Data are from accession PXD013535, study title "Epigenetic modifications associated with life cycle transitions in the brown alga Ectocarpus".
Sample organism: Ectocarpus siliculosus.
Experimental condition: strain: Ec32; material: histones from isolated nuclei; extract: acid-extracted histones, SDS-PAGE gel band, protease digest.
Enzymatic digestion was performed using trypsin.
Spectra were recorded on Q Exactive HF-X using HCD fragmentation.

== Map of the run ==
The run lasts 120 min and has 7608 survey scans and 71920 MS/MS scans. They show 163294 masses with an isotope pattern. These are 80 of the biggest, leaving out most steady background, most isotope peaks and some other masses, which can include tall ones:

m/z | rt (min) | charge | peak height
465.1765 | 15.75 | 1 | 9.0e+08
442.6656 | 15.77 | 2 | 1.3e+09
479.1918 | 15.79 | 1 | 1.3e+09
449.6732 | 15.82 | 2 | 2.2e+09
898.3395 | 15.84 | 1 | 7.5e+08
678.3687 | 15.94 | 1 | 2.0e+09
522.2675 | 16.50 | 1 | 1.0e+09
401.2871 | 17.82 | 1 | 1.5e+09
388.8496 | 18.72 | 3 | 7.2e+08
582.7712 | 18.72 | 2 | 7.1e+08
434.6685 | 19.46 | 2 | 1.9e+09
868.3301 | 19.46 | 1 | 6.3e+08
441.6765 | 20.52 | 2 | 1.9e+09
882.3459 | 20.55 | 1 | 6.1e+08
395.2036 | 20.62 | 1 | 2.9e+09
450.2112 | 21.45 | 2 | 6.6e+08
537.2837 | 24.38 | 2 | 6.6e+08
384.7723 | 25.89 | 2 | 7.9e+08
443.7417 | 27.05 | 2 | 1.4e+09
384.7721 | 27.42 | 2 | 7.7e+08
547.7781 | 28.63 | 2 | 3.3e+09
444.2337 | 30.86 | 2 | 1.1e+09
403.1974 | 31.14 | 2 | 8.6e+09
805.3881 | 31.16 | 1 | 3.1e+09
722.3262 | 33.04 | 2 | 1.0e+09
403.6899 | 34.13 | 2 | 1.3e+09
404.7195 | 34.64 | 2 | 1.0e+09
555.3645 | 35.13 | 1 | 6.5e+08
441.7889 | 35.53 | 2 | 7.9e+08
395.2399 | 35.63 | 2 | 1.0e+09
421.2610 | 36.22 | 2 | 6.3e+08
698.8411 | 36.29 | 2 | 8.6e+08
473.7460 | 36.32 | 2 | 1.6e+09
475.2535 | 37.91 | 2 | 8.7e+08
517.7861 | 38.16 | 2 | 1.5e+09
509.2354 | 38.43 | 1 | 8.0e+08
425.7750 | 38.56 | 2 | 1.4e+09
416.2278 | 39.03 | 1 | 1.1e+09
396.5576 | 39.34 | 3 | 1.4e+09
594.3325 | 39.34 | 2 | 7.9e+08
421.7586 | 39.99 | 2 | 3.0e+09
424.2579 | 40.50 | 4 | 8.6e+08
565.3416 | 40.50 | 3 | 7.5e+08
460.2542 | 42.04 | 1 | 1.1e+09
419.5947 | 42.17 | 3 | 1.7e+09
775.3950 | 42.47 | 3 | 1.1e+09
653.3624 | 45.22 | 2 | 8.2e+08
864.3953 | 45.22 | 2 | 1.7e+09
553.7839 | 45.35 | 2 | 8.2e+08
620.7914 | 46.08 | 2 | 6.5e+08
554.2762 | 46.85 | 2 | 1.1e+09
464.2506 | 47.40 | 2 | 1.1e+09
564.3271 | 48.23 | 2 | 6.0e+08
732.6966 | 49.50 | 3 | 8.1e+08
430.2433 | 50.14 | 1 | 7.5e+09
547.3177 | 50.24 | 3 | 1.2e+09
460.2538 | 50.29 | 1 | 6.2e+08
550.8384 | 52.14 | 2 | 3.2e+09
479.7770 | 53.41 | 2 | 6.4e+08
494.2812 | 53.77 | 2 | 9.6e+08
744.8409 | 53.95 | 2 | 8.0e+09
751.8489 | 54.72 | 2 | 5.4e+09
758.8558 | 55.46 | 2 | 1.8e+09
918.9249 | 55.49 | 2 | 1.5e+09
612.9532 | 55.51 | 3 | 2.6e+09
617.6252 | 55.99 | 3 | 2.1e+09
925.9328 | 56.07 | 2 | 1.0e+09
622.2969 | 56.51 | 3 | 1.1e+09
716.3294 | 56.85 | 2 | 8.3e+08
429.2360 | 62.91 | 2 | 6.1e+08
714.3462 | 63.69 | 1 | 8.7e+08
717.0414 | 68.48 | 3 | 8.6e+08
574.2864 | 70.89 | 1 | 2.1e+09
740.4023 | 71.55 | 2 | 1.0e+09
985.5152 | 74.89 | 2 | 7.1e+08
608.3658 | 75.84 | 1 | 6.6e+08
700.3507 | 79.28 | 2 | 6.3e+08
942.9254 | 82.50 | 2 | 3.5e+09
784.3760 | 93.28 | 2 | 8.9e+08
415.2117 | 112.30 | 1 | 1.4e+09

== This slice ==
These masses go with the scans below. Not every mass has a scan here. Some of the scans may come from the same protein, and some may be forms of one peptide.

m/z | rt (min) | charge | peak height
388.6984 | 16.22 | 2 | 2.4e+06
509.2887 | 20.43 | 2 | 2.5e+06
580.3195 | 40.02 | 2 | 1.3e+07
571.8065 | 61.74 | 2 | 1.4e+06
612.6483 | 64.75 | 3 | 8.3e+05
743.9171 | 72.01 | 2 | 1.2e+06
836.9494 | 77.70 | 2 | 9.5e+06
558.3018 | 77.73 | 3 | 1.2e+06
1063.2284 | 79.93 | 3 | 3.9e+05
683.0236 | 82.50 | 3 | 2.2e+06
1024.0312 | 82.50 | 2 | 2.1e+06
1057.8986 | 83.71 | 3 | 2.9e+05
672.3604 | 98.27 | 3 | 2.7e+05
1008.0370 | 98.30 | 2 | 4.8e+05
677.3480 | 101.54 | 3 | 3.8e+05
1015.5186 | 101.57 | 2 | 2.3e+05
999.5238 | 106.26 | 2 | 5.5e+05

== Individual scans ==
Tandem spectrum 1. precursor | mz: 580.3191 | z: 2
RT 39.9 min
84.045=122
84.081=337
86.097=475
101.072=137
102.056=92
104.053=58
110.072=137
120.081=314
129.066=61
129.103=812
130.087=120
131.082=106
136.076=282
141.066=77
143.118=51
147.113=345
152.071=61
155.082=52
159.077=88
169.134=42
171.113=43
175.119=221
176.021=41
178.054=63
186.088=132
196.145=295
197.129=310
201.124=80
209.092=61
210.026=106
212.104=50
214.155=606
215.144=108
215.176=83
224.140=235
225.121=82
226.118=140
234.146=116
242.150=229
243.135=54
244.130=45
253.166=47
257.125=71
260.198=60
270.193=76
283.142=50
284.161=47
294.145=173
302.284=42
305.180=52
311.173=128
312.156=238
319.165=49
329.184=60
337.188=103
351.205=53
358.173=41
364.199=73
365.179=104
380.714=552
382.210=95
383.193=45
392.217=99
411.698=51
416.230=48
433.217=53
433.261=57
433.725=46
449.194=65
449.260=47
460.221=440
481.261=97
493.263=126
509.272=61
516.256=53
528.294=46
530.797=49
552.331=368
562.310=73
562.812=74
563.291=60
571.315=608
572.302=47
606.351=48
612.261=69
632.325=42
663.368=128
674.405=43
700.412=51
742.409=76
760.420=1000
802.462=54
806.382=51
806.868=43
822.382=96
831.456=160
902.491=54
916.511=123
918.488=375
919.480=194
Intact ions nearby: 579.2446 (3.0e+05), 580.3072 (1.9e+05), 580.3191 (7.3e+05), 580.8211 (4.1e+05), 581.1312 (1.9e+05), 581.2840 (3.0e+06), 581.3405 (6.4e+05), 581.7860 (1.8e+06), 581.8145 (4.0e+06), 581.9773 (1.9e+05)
Annotated peaks:
y1	147.113
y2	234.146
y3	305.180
y4	392.217
y5	493.263
y6	606.351
y7	663.368
y8	760.420
y8++	380.714
y9	831.456
y9++	416.230
y10	918.488
b2	242.150
b3	329.184
y1-H2O	129.103
y1-NH3	130.087
y8-H2O	742.409
b2-H2O	224.140
b2-NH3	225.121
b3-H2O	311.173
b3-NH3	312.156
b4-H2O	382.210
b4-NH3	383.193
a1	101.072
a2	214.155
prec-H2O++	571.315
internal SA-CO	131.082
internal SA-H2O	141.066
internal GL-CO	143.118
internal PG	155.082
internal SA	159.077
internal GL	171.113
internal LS	201.124
internal APG	226.118
immonium Q-NH3	84.045
immonium K-NH3	84.081
immonium L/I	86.097
Leading candidate: QLSAPGLTSASK, very strong, 99%
From: K Homology domain-containing protein (Esi_0037_0044, D8LLL1)

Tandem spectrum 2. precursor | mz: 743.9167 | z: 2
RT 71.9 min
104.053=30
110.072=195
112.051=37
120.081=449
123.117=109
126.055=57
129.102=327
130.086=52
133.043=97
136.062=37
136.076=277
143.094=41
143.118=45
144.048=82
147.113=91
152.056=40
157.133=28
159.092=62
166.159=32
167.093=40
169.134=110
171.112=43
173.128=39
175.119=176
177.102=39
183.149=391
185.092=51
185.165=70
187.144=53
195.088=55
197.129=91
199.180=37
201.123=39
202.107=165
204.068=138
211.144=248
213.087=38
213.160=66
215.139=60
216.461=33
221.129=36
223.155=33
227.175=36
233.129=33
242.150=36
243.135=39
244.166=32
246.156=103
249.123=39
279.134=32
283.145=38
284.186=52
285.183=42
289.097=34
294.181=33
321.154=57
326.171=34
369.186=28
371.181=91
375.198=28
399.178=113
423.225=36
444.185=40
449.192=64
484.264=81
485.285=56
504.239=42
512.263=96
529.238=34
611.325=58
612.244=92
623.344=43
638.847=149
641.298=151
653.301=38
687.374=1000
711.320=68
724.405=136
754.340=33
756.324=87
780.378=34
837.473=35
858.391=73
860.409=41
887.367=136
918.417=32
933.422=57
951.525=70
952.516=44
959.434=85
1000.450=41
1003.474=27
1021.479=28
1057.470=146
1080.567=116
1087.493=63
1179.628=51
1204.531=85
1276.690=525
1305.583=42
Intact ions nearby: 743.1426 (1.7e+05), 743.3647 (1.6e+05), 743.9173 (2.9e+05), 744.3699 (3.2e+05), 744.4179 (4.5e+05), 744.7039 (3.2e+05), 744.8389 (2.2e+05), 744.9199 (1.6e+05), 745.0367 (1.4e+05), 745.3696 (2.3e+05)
Annotated peaks:
y1	175.119
y5	623.344
y6	724.405
y8	951.525
y9	1080.567
y10	1179.628
y11	1276.690
y11++	638.847
y12++	687.374
b2	211.144
a2	183.149
internal PPV	294.181
internal PVE	326.171
internal PPVE	423.225
immonium F	120.081
Leading candidate: LPPVENITFTSIR, very strong, 99%
From: K Homology domain-containing protein (Esi_0037_0044, D8LLL1)

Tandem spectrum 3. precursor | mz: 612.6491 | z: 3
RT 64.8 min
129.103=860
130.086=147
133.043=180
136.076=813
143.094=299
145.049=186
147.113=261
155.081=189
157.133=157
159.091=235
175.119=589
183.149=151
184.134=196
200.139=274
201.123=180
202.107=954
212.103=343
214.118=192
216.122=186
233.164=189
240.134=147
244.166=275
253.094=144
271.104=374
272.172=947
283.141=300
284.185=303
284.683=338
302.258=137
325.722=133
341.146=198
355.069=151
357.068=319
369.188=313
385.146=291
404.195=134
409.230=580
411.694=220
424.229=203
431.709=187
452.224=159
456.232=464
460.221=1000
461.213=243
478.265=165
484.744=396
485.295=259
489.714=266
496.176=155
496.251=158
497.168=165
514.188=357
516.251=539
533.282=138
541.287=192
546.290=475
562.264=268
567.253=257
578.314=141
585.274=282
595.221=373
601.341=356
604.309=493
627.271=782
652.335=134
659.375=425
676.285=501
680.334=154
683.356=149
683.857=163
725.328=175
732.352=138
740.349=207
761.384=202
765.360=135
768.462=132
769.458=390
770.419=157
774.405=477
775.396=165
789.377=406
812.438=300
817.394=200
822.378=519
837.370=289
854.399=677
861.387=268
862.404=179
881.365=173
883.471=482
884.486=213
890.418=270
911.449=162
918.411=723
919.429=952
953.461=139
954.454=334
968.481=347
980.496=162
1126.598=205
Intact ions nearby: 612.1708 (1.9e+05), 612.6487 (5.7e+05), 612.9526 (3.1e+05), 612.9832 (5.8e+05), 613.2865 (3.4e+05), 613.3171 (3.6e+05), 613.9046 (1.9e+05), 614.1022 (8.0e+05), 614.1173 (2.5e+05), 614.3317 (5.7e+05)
Annotated peaks:
y2	271.104
y3	385.146
y4	514.188
y5	627.271
y6	740.349
y7	854.399
y8	953.461
b5	601.341
b7	812.438
b8	883.471
y2-H2O	253.094
y4-H2O	496.176
y4-NH3	497.168
y7-NH3	837.370
y14-NH3++	789.377
b14-H2O++	774.405
Leading candidate: LKEMVPNAVNILENHD, very strong, 99%
From: K Homology domain-containing protein (Esi_0037_0044, D8LLL1)

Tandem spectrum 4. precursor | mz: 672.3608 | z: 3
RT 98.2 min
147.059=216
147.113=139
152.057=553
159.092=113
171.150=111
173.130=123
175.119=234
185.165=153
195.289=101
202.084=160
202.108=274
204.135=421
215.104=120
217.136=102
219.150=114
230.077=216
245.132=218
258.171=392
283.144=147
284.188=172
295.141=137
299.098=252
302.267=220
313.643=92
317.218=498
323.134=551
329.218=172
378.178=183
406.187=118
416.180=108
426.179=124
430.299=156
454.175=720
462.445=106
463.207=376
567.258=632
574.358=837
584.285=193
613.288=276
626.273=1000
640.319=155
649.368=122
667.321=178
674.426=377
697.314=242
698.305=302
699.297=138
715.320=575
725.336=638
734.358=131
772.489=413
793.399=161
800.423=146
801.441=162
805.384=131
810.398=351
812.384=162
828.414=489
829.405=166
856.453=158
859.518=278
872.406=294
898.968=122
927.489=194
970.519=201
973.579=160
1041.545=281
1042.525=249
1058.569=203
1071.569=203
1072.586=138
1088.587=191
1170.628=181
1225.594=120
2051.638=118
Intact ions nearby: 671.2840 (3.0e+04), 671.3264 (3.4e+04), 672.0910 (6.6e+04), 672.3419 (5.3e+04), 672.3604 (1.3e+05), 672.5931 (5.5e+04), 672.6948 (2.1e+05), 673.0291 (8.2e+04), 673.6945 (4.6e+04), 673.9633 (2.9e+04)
Annotated peaks:
y1	147.113
y2	204.135
y3	317.218
y4	430.299
y6	574.358
y8	772.489
y9	859.518
y10	973.579
y11	1088.587
b3	283.144
b6	584.285
b7	715.320
b8	828.414
b9	927.489
b10	1042.525
y11-NH3	1071.569
y12-NH3	1170.628
b4-NH3	323.134
b5-NH3	454.175
b6-NH3	567.258
b7-H2O	697.314
b7-NH3	698.305
b8-H2O	810.398
b12-H2O	1225.594
a8	800.423
internal NS	202.084
internal VD	215.104
internal ML-CO	217.136
internal DN	230.077
internal ML	245.132
internal VDNS	416.180
Leading candidate: QPGGMLMLVDNSVVGSIIGK, very strong, 99%
From: K Homology domain-containing protein (Esi_0037_0044, D8LLL1)

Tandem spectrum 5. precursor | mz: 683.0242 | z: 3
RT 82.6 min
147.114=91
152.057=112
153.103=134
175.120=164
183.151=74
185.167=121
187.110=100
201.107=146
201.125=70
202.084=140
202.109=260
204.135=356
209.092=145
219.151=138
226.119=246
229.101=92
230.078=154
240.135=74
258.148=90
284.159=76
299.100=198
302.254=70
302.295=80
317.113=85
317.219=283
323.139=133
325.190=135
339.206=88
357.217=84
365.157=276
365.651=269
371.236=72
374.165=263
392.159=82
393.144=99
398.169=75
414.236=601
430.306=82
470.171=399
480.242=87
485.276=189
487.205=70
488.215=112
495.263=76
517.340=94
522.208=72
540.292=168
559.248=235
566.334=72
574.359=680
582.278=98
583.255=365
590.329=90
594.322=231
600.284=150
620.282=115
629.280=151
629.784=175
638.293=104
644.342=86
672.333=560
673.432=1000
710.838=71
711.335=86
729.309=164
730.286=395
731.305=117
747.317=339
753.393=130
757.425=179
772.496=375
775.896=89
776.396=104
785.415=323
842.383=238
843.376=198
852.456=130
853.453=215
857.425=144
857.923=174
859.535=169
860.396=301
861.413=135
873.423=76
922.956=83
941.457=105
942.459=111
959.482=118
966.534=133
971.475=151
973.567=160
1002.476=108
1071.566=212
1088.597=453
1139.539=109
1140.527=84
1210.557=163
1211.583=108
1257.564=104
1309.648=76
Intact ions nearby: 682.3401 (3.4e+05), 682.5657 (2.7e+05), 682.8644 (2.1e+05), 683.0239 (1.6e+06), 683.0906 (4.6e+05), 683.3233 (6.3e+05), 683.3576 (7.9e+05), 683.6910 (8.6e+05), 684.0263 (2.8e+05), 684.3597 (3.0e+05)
Against scan 4, this peptide measures about 31.99 Da heavier. The peaks in common include that scan's y2, y3, y4, y6, y8, y9, y10 and y11. Shifted by that mass: scan 4's b7 to 747.317, b8 to 860.396, b9 to 959.482.
Annotated peaks:
y1	147.114
y2	204.135
y3	317.219
y4	430.306
y5	517.340
y6	574.359
y7	673.432
y8	772.496
y9	859.535
y10	973.567
y11	1088.597
b2	226.119
b5	487.205
b6	600.284
b7	747.317
b8	860.396
b9	959.482
y2-NH3	187.110
y11-NH3	1071.566
b2-NH3	209.092
b4-NH3	323.139
b5-NH3	470.171
b6-H2O	582.278
b6-NH3	583.255
b7-H2O	729.309
b7-NH3	730.286
b8-H2O	842.383
b8-NH3	843.376
b9-H2O	941.457
b9-NH3	942.459
b12-CH4SO	1211.583
b12-H2O	1257.564
internal SI	201.125
internal NS	202.084
internal DN	230.078
internal GSI-H2O	240.135
internal GSI	258.148
internal DNS-H2O	299.100
internal DNS	317.113
internal VGSI	357.217
Leading candidate: QPGGM[Oxidation]LM[Oxidation]LVDNSVVGSIIGK, very strong, 99%
From: K Homology domain-containing protein (Esi_0037_0044, D8LLL1)

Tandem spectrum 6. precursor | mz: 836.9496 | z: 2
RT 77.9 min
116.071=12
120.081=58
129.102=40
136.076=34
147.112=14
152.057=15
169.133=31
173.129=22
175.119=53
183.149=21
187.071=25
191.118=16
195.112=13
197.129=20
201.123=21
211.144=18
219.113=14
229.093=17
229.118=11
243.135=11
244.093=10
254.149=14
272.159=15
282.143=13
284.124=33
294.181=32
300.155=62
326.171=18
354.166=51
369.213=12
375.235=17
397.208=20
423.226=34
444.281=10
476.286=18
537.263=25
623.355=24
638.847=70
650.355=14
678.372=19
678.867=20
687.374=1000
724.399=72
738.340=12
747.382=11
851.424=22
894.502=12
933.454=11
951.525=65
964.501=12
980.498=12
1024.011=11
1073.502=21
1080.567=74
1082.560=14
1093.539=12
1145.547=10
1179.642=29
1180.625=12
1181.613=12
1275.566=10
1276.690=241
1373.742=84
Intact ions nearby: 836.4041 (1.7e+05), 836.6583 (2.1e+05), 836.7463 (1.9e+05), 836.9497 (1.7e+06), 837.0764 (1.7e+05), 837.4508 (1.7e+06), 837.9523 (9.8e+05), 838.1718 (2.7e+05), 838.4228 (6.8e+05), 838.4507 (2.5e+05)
Against scan 2, this peptide measures about 186.07 Da heavier. Recurring here: that scan's y5, y6, y8, y9, y10, y11, y11++ and y12++. Shifted by that mass: scan 2's b2 to 397.208 (b4 here).
Annotated peaks:
y1	175.119
y3	375.235
y4	476.286
y5	623.355
y6	724.399
y8	951.525
y9	1080.567
y10	1179.642
y11	1276.690
y11++	638.847
y12	1373.742
y12++	687.374
b2	187.071
b3	300.155
b4	397.208
y12-H2O++	678.372
y12-NH3++	678.867
b3-H2O	282.143
a3	272.159
a4	369.213
internal PV-CO	169.133
internal SI-CO	173.129
internal LP-CO	183.149
internal PP	195.112
internal PV	197.129
internal SI	201.123
internal LP	211.144
internal DL	229.118
internal EN	244.093
internal PPV	294.181
internal DLP	326.171
internal DLPP	423.226
internal PPVEN	537.263
internal PPVENI	650.355
immonium F	120.081
Leading candidate: ADLPPVENITFTSIR, very strong, 99%
From: K Homology domain-containing protein (Esi_0037_0044, D8LLL1)

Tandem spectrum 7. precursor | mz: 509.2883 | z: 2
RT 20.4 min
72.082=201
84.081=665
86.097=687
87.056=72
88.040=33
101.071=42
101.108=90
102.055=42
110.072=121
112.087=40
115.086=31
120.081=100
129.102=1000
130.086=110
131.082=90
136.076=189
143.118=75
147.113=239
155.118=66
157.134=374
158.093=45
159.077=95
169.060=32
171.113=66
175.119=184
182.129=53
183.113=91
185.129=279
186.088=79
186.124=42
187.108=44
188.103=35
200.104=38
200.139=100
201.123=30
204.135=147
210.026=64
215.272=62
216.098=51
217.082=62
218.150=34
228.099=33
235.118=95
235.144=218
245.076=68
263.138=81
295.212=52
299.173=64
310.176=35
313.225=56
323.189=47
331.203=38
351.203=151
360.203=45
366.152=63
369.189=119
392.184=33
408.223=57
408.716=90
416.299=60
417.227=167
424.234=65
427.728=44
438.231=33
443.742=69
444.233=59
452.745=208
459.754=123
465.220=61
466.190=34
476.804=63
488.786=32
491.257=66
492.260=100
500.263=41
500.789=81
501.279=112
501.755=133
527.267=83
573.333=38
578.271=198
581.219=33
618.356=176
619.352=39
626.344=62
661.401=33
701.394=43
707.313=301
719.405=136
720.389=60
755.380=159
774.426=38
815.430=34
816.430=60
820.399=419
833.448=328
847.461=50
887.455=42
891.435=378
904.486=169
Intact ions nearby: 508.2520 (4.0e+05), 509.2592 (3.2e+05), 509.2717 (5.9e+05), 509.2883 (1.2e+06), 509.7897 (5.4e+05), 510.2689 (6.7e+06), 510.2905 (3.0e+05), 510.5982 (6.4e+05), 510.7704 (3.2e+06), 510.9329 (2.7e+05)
Annotated peaks:
y1	147.113
y3	416.299
y5	618.356
y6	719.405
y6++	360.203
y7	833.448
y7++	417.227
y8	904.486
y8++	452.745
b2	185.129
b3	299.173
y1-H2O	129.102
y1-NH3	130.086
y6-H2O	701.394
y6-H2O++	351.203
y7-H2O	815.430
y7-H2O++	408.223
y7-NH3++	408.716
y8-NH3	887.455
y8-H2O++	443.742
y8-NH3++	444.233
a2	157.134
immonium K-NH3	84.081
immonium L/I	86.097
immonium N	87.056
immonium D	88.040
immonium K	101.108
immonium R-NH3	112.087
Leading candidate: IANTSDRLK, very strong, 99%
From: K Homology domain-containing protein (Esi_0037_0044, D8LLL1)
Probably co-isolated: KAIESMNAR [z=2] - y1 175.119, b2 200.139, b3 313.225, y5 578.271, y6 707.313, y7 820.399, y8 891.435

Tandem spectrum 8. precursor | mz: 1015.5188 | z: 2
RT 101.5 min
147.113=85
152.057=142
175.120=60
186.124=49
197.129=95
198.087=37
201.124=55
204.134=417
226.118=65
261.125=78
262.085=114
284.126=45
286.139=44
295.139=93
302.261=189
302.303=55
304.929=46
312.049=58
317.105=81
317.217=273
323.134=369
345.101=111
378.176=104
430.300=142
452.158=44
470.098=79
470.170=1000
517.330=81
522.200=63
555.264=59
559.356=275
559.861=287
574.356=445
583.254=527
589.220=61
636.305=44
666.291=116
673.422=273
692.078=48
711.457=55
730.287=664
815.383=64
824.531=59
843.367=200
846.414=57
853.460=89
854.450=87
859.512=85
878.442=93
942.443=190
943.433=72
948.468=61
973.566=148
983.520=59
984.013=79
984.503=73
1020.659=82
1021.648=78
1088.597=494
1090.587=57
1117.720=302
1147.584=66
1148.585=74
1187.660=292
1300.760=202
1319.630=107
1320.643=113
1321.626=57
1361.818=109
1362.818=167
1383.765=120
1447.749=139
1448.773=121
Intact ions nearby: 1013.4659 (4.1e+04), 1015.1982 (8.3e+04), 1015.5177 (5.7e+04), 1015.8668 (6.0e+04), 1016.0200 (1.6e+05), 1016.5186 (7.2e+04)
Against scan 5, the neutral mass is about 17.03 Da lighter. Shared peaks include scan 5's y2, y3, y4, y5, y6, y7, y10 and y11. Moved by the same mass: scan 5's b5 to 470.170, b6 to 583.254, b7 to 730.287, b8 to 843.367, b9 to 942.443.
Annotated peaks:
y1	147.113
y2	204.134
y3	317.217
y4	430.300
y5	517.330
y6	574.356
y7	673.422
y9	859.512
y10	973.566
y11	1088.597
y12	1187.660
y13	1300.760
y16++	854.450
b4	323.134
b5	470.170
b6	583.254
b7	730.287
b8	843.367
b9	942.443
y2-H2O	186.124
b5-H2O	452.158
b7-CH4SO	666.291
b9-CH4SO	878.442
a4	295.139
prec-CH4SO++	983.520
internal SI	201.124
internal M[Oxidation]L	261.125
internal GGM[Oxidation]	262.085
prec-CH4SO++ isotope	984.013
Leading candidate: [Gln->pyro-Glu]-QPGGM[Oxidation]LM[Oxidation]LVDNSVVGSIIGK, very strong, 99%
From: K Homology domain-containing protein (Esi_0037_0044, D8LLL1)

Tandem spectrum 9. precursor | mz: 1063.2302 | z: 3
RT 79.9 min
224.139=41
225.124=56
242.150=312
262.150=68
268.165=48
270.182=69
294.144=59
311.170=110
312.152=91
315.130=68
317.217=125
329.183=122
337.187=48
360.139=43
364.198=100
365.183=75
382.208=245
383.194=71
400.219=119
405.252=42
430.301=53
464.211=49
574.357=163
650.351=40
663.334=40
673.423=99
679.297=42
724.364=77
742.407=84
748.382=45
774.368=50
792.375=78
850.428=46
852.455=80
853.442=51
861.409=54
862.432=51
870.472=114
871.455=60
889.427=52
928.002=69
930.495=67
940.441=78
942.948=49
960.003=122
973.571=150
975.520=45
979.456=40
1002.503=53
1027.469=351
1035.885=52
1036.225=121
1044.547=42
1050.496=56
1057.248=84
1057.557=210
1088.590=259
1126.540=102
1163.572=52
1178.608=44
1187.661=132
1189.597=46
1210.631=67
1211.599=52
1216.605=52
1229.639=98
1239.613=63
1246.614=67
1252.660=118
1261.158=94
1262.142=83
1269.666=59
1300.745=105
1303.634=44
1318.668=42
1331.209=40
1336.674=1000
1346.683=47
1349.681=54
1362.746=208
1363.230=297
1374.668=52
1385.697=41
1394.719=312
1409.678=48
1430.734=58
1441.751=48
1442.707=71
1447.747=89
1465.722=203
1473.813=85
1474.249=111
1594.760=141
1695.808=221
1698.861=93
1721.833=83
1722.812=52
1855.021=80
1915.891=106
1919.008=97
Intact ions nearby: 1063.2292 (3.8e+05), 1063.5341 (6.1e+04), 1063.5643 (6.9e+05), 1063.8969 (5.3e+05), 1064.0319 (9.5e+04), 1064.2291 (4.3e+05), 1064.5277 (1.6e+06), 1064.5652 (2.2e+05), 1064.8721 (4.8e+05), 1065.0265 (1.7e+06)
Compared with scan 5, the neutral mass is about 1140.62 Da heavier. The peaks in common include scan 5's y3, y4, y6, y7, y10 and y11.
Annotated peaks:
y3	317.217
y4	430.301
y6	574.357
y7	673.423
y10	973.571
y11	1088.590
y12	1187.661
y13	1300.745
y19	1919.008
y19++	960.003
y24++	1210.631
y25++	1261.158
y28++	1394.719
b2	242.150
b3	329.183
b4	400.219
b13	1269.666
y14-NH3	1430.734
y19-CH4SO++	928.002
b2-H2O	224.139
b2-NH3	225.124
b3-H2O	311.170
b3-NH3	312.152
b4-H2O	382.208
b4-NH3	383.194
b7-NH3	650.351
b13-NH3	1252.660
b18-NH3++	862.432
prec-NH3+++	1057.557
internal PGL	268.165
Leading candidate: QLSAPGLTSASKQPGGM[Oxidation]LM[Oxidation]LVDNSVVGSIIGK, strong, 90%
From: K Homology domain-containing protein (Esi_0037_0044, D8LLL1)

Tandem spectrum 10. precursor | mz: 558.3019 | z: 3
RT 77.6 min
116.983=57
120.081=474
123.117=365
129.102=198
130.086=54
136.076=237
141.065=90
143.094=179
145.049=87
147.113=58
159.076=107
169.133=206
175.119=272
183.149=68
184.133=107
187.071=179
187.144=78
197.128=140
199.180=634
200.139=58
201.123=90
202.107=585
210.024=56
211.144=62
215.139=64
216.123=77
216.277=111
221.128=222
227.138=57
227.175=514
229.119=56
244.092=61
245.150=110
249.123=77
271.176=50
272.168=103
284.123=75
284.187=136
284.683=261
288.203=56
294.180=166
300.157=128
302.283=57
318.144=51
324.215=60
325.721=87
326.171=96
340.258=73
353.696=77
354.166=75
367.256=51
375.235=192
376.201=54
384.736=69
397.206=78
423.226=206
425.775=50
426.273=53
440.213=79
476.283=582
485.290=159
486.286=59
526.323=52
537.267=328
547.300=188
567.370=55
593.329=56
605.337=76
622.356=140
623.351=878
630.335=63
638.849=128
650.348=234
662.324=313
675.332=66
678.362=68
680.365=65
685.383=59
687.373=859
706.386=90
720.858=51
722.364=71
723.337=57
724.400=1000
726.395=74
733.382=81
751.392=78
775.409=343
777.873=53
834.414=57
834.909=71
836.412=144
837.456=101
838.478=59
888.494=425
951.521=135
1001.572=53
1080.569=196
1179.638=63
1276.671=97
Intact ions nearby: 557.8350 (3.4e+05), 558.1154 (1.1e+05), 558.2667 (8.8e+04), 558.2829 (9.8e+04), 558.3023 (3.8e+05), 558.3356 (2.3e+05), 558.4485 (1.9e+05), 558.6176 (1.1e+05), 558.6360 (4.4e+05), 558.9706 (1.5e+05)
The same neutral mass as scan 6, in a different charge state and at about the same time. Shared peaks include scan 6's y4, y5, y6, y8, y9, y10, y11++ and y12++.
Annotated peaks:
y1	175.119
y2	288.203
y3	375.235
y4	476.283
y5	623.351
y6	724.400
y8	951.521
y9	1080.569
y10	1179.638
y11++	638.849
y12++	687.373
b2	187.071
b3	300.157
b4	397.206
b6	593.329
b8	836.412
y2-NH3	271.176
y5-H2O	605.337
y6-H2O	706.386
y6-H2O++	353.696
y11-NH3++	630.335
a2	159.076
internal PPV	294.180
internal DLP	326.171
internal DLPP	423.226
internal PVEN	440.213
internal PPVEN	537.267
internal PPVENI	650.348
immonium F	120.081
Leading candidate: ADLPPVENITFTSIR, very strong, 99%
From: K Homology domain-containing protein (Esi_0037_0044, D8LLL1)

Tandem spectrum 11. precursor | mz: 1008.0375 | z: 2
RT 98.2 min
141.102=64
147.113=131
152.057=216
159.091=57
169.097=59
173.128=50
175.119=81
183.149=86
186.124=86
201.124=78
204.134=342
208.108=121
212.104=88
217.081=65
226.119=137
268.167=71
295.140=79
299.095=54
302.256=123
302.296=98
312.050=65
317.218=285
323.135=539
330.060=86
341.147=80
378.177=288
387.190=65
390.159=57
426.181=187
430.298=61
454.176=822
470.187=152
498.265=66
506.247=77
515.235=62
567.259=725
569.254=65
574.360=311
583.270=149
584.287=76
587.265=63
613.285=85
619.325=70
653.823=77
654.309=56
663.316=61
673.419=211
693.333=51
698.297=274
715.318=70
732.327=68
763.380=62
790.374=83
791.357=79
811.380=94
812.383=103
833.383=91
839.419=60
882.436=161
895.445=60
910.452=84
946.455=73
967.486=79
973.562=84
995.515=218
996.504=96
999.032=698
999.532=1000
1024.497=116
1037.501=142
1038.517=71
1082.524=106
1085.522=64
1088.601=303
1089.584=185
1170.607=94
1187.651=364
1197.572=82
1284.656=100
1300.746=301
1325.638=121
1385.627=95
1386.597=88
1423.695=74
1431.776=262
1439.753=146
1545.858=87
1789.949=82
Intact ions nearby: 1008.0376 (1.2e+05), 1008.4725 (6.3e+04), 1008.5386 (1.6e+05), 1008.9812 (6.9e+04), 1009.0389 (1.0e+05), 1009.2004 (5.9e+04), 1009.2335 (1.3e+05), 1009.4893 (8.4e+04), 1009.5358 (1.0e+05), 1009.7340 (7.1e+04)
Same neutral mass as scan 4, at another charge and at about the same time. Recurring here: scan 4's b7, y1, y2, y3, y4, y6, y10 and y11.
Annotated peaks:
y1	147.113
y2	204.134
y3	317.218
y4	430.298
y6	574.360
y7	673.419
y10	973.562
y11	1088.601
y12	1187.651
y13	1300.746
y14	1431.776
y18	1789.949
b2	226.119
b6	584.287
b7	715.318
y2-H2O	186.124
b2-H2O	208.108
b4-NH3	323.135
b5-NH3	454.176
b6-NH3	567.259
b7-NH3	698.297
b8-NH3	811.380
b9-NH3	910.452
b10-H2O	1024.497
b13-NH3	1325.638
b14-H2O	1423.695
prec-H2O++	999.032
prec-NH3++	999.532
internal SI-CO	173.128
internal SI	201.124
internal PGG	212.104
internal PGGMLM	587.265
Leading candidate: QPGGMLMLVDNSVVGSIIGK, very strong, 99%
From: K Homology domain-containing protein (Esi_0037_0044, D8LLL1)

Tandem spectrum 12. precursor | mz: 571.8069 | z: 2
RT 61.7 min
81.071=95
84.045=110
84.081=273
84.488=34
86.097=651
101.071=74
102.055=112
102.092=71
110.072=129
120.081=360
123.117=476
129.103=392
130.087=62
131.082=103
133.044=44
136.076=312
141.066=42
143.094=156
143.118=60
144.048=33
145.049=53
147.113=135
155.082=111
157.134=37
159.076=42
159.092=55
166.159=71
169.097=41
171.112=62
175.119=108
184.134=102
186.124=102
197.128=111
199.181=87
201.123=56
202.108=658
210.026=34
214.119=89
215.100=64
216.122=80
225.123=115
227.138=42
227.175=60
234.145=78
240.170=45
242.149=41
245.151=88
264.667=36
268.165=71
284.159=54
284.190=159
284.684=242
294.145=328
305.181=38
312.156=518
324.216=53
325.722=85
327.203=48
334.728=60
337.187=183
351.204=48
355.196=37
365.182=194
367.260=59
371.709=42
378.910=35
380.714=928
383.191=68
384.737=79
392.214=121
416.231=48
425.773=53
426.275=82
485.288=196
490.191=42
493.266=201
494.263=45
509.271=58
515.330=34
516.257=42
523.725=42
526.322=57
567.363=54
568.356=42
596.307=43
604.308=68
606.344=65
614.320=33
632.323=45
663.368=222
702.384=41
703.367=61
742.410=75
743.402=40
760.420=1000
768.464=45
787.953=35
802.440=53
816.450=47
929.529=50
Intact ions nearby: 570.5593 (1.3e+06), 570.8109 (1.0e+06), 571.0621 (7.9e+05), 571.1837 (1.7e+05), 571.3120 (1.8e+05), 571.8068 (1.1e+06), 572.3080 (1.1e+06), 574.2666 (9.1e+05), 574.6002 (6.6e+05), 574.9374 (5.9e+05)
Against scan 1, this peptide measures about 17.02 Da lighter. Recurring here: scan 1's y3, y4, y5, y6, y7, y8, y8++ and y9++. Shifted by that mass: that scan's b2 to 225.123, b3 to 312.156.
Annotated peaks:
y1	147.113
y2	234.145
y3	305.181
y4	392.214
y5	493.266
y6	606.344
y7	663.368
y8	760.420
y8++	380.714
y9++	416.231
b2	225.123
b3	312.156
b4	383.191
y1-H2O	129.103
y1-NH3	130.087
y8-H2O	742.410
y8-H2O++	371.709
b3-H2O	294.145
b4-H2O	365.182
a1	84.045
a2	197.128
a3	284.159
a4	355.196
internal SA-CO	131.082
internal SA-H2O	141.066
internal GL-CO	143.118
internal PG	155.082
internal SA	159.076
internal AP	169.097
internal GL	171.112
internal LS	201.123
internal PGL	268.165
immonium K-NH3	84.081
immonium L/I	86.097
immonium Q	101.071
Leading candidate: [Gln->pyro-Glu]-QLSAPGLTSASK, very strong, 99%
From: K Homology domain-containing protein (Esi_0037_0044, D8LLL1)

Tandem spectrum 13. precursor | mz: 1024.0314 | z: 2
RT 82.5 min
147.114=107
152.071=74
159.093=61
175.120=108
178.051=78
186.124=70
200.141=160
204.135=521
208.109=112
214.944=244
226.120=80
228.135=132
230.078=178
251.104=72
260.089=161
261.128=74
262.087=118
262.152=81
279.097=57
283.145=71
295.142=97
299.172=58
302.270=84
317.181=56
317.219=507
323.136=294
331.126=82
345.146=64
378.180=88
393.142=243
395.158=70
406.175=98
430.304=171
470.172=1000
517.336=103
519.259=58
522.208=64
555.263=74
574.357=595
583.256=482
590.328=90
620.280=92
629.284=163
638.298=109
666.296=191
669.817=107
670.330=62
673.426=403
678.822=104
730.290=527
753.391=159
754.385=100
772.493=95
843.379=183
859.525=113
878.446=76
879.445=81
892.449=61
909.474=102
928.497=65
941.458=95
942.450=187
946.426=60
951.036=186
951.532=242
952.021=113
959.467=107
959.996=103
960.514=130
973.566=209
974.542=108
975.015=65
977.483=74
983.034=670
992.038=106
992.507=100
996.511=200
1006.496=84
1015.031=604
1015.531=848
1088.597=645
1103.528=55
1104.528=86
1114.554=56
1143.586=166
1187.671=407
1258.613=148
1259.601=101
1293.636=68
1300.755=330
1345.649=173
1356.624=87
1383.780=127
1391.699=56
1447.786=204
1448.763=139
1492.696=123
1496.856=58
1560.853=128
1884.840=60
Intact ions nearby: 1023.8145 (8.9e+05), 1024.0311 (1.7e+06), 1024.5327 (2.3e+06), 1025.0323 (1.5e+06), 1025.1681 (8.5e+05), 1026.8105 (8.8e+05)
The same neutral mass as scan 5, at another charge and at about the same time. Recurring here: that scan's y4, y5, y6, y7, y8, y9, y10 and y11.
Annotated peaks:
y1	147.114
y2	204.135
y3	317.219
y4	430.304
y5	517.336
y6	574.357
y7	673.426
y8	772.493
y9	859.525
y10	973.566
y11	1088.597
y12	1187.671
y13	1300.755
y14	1447.786
y15	1560.853
y19++	959.996
b2	226.120
b3	283.145
b9	959.467
y2-H2O	186.124
y14-CH4SO	1383.780
b2-H2O	208.109
b4-NH3	323.136
b5-NH3	470.172
b6-NH3	583.256
b7-NH3	730.290
b8-NH3	843.379
b9-H2O	941.458
b9-NH3	942.450
b13-H2O	1356.624
prec-CH4SO++	992.038
prec-H2O++	1015.031
prec-NH3++	1015.531
internal DN	230.078
internal M[Oxidation]L	261.128
internal GGM[Oxidation]	262.087
Leading candidate: QPGGM[Oxidation]LM[Oxidation]LVDNSVVGSIIGK, very strong, 99%
From: K Homology domain-containing protein (Esi_0037_0044, D8LLL1)

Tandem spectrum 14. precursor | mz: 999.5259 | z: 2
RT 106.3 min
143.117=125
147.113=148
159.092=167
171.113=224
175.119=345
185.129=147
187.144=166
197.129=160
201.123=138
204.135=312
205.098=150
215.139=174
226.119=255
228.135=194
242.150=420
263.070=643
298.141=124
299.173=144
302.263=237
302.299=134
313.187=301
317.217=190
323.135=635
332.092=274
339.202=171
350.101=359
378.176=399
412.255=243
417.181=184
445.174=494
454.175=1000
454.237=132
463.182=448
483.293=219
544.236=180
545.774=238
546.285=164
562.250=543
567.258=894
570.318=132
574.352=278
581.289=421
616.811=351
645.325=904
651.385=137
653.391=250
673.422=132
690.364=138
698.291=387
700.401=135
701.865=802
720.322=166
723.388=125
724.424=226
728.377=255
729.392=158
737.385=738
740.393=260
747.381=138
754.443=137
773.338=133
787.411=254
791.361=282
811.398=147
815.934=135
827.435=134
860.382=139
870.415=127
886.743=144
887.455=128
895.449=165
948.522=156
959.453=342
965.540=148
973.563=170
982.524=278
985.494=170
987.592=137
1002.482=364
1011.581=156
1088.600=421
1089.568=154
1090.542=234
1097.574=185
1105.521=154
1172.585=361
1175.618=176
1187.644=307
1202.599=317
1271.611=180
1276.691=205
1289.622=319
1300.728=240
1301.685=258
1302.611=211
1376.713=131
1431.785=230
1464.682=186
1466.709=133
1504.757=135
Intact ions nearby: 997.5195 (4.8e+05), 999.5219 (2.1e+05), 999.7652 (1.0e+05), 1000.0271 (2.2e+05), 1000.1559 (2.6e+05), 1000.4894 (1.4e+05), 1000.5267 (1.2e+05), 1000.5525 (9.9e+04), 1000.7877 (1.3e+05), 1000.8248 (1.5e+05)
Relative to scan 11, the neutral mass is about 17.02 Da lighter. Recurring here: that scan's y3, y6, y7, y10, y11, y12, y13 and y14. Moved by the same mass: scan 11's b6 to 567.258, b7 to 698.291.
Annotated peaks:
y1	147.113
y2	204.135
y3	317.217
y6	574.352
y7	673.422
y10	973.563
y11	1088.600
y12	1187.644
y13	1300.728
y14	1431.785
b4	323.135
b5	454.175
b6	567.258
b7	698.291
b8	811.398
b15-NH3	1464.682
Leading candidate: [Gln->pyro-Glu]-QPGGMLMLVDNSVVGSIIGK, very strong, 99%
From: K Homology domain-containing protein (Esi_0037_0044, D8LLL1)

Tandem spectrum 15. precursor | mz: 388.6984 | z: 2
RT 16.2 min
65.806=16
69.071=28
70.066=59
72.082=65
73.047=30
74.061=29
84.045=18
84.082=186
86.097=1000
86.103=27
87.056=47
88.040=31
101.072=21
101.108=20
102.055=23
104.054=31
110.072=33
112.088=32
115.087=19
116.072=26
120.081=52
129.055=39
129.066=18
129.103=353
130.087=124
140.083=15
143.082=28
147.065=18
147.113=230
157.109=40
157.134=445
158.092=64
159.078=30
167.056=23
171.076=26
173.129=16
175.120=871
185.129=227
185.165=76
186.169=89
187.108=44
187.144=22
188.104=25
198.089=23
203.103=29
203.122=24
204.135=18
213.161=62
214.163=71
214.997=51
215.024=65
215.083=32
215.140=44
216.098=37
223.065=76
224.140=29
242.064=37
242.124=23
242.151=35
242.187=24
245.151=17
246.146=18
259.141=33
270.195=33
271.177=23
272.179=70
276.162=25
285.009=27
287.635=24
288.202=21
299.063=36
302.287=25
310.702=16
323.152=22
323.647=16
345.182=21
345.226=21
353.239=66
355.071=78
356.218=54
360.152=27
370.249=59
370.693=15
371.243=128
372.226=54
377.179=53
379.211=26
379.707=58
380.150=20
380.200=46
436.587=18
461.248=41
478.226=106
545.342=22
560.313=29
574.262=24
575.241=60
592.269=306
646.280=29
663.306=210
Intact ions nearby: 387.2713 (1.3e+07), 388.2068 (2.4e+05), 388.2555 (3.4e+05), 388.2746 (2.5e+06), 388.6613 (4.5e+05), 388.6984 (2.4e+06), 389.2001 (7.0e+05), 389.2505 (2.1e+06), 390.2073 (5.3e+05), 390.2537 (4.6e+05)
Compared with scan 7, this peptide measures about 241.18 Da lighter. Recurring here: that scan's b2. Moved by the same mass: scan 7's y3 to 175.120 (y1 here), y5 to 377.179 (y3 here), y6 to 478.226 (y4 here), y7 to 592.269 (y5 here), y8 to 663.306 (y6 here).
Annotated peaks:
y1	175.120
y3	377.179
y4	478.226
y5	592.269
y6	663.306
b2	185.129
y1-H2O	157.109
y1-NH3	158.092
y3-NH3	360.152
y5-H2O	574.262
y5-NH3	575.241
y5-H2O++	287.635
y6-NH3	646.280
y6-H2O++	323.152
y6-NH3++	323.647
a2	157.134
a3	271.177
internal NT-CO	188.104
internal NT-H2O	198.089
internal NT	216.098
immonium T	74.061
immonium L/I	86.097
immonium N	87.056
immonium D	88.040
immonium R-NH3	112.088
Leading candidate: IANTSDR, strong, 95%
From: K Homology domain-containing protein (Esi_0037_0044, D8LLL1)

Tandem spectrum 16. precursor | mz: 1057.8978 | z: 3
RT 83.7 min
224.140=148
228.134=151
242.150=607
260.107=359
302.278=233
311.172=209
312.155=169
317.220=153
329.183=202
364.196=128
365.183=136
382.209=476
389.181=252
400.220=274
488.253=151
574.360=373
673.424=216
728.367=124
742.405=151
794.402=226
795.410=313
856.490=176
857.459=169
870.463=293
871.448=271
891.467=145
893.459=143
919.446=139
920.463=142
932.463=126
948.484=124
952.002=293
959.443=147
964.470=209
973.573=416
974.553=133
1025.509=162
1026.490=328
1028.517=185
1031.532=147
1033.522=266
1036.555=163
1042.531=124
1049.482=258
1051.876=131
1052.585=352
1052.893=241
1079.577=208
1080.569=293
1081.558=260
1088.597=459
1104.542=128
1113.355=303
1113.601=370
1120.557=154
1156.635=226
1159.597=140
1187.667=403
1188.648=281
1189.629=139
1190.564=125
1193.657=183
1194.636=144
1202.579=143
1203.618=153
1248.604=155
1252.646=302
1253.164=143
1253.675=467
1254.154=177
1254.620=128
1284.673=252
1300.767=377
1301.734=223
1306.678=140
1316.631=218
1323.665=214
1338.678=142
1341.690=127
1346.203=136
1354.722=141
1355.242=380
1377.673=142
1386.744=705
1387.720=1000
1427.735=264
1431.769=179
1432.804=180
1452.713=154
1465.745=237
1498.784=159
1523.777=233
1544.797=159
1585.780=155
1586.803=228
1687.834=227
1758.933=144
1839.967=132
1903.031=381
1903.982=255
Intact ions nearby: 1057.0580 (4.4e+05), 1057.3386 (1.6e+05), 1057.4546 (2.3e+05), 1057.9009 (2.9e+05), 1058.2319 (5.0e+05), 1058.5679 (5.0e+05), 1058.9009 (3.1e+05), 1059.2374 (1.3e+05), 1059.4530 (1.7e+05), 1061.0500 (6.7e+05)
Relative to scan 9, the neutral mass is about 16.00 Da lighter. Recurring here: that scan's b4, y3, y6, y7, y10, y11, y12 and y13. Moved by the same mass, divided by the ion's charge: scan 9's y19 to 1903.031, y19++ to 952.002, y25++ to 1253.164, y28++ to 1386.744.
Annotated peaks:
y3	317.220
y6	574.360
y7	673.424
y10	973.573
y11	1088.597
y12	1187.667
y13	1300.767
y14	1431.769
y19	1903.031
y19++	952.002
y25++	1253.164
y28++	1386.744
y30++	1465.745
b2	242.150
b3	329.183
b4	400.220
b21++	1042.531
b2-H2O	224.140
b3-H2O	311.172
b3-NH3	312.155
b4-H2O	382.209
b13-NH3	1252.646
b21-H2O++	1033.522
prec-H2O+++	1051.876
Leading candidate: QLSAPGLTSASKQPGGM[Oxidation]LMLVDNSVVGSIIGK, moderate, 70%; QLSAPGLTSASKQPGGMLM[Oxidation]LVDNSVVGSIIGK, very weak, 20%
From: K Homology domain-containing protein (Esi_0037_0044, D8LLL1)

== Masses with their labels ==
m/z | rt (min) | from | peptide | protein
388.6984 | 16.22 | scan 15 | IANTSDR | K Homology domain-containing protein (D8LLL1)
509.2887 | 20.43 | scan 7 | IANTSDRLK | K Homology domain-containing protein (D8LLL1)
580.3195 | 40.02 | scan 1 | QLSAPGLTSASK | K Homology domain-containing protein (D8LLL1)
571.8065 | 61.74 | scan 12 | [Gln->pyro-Glu]-QLSAPGLTSASK | K Homology domain-containing protein (D8LLL1)
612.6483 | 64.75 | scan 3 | LKEMVPNAVNILENHD | K Homology domain-containing protein (D8LLL1)
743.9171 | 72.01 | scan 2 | LPPVENITFTSIR | K Homology domain-containing protein (D8LLL1)
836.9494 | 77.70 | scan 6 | ADLPPVENITFTSIR | K Homology domain-containing protein (D8LLL1)
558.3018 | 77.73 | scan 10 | ADLPPVENITFTSIR | K Homology domain-containing protein (D8LLL1)
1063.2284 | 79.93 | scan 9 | QLSAPGLTSASKQPGGM[Oxidation]LM[Oxidation]LVDNSVVGSIIGK | K Homology domain-containing protein (D8LLL1)
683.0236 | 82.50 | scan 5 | QPGGM[Oxidation]LM[Oxidation]LVDNSVVGSIIGK | K Homology domain-containing protein (D8LLL1)
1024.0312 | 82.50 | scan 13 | QPGGM[Oxidation]LM[Oxidation]LVDNSVVGSIIGK | K Homology domain-containing protein (D8LLL1)
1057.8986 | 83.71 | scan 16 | QLSAPGLTSASKQPGGM[Oxidation]LMLVDNSVVGSIIGK (site uncertain) | K Homology domain-containing protein (D8LLL1)
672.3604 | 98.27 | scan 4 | QPGGMLMLVDNSVVGSIIGK | K Homology domain-containing protein (D8LLL1)
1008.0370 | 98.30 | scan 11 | QPGGMLMLVDNSVVGSIIGK | K Homology domain-containing protein (D8LLL1)
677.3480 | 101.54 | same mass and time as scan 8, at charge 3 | [Gln->pyro-Glu]-QPGGM[Oxidation]LM[Oxidation]LVDNSVVGSIIGK | K Homology domain-containing protein (D8LLL1)
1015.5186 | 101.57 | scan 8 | [Gln->pyro-Glu]-QPGGM[Oxidation]LM[Oxidation]LVDNSVVGSIIGK | K Homology domain-containing protein (D8LLL1)
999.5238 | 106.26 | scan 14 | [Gln->pyro-Glu]-QPGGMLMLVDNSVVGSIIGK | K Homology domain-containing protein (D8LLL1)

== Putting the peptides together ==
- Scans 1, 2, 3, 4, 5, 6, 7, 8, 9, 10, 11, 12, 13, 14, 15 and 16: 8 peptides of K Homology domain-containing protein (Esi_0037_0044, D8LLL1). These scans cover residues 456-478 and 542-588 of its 762 residues.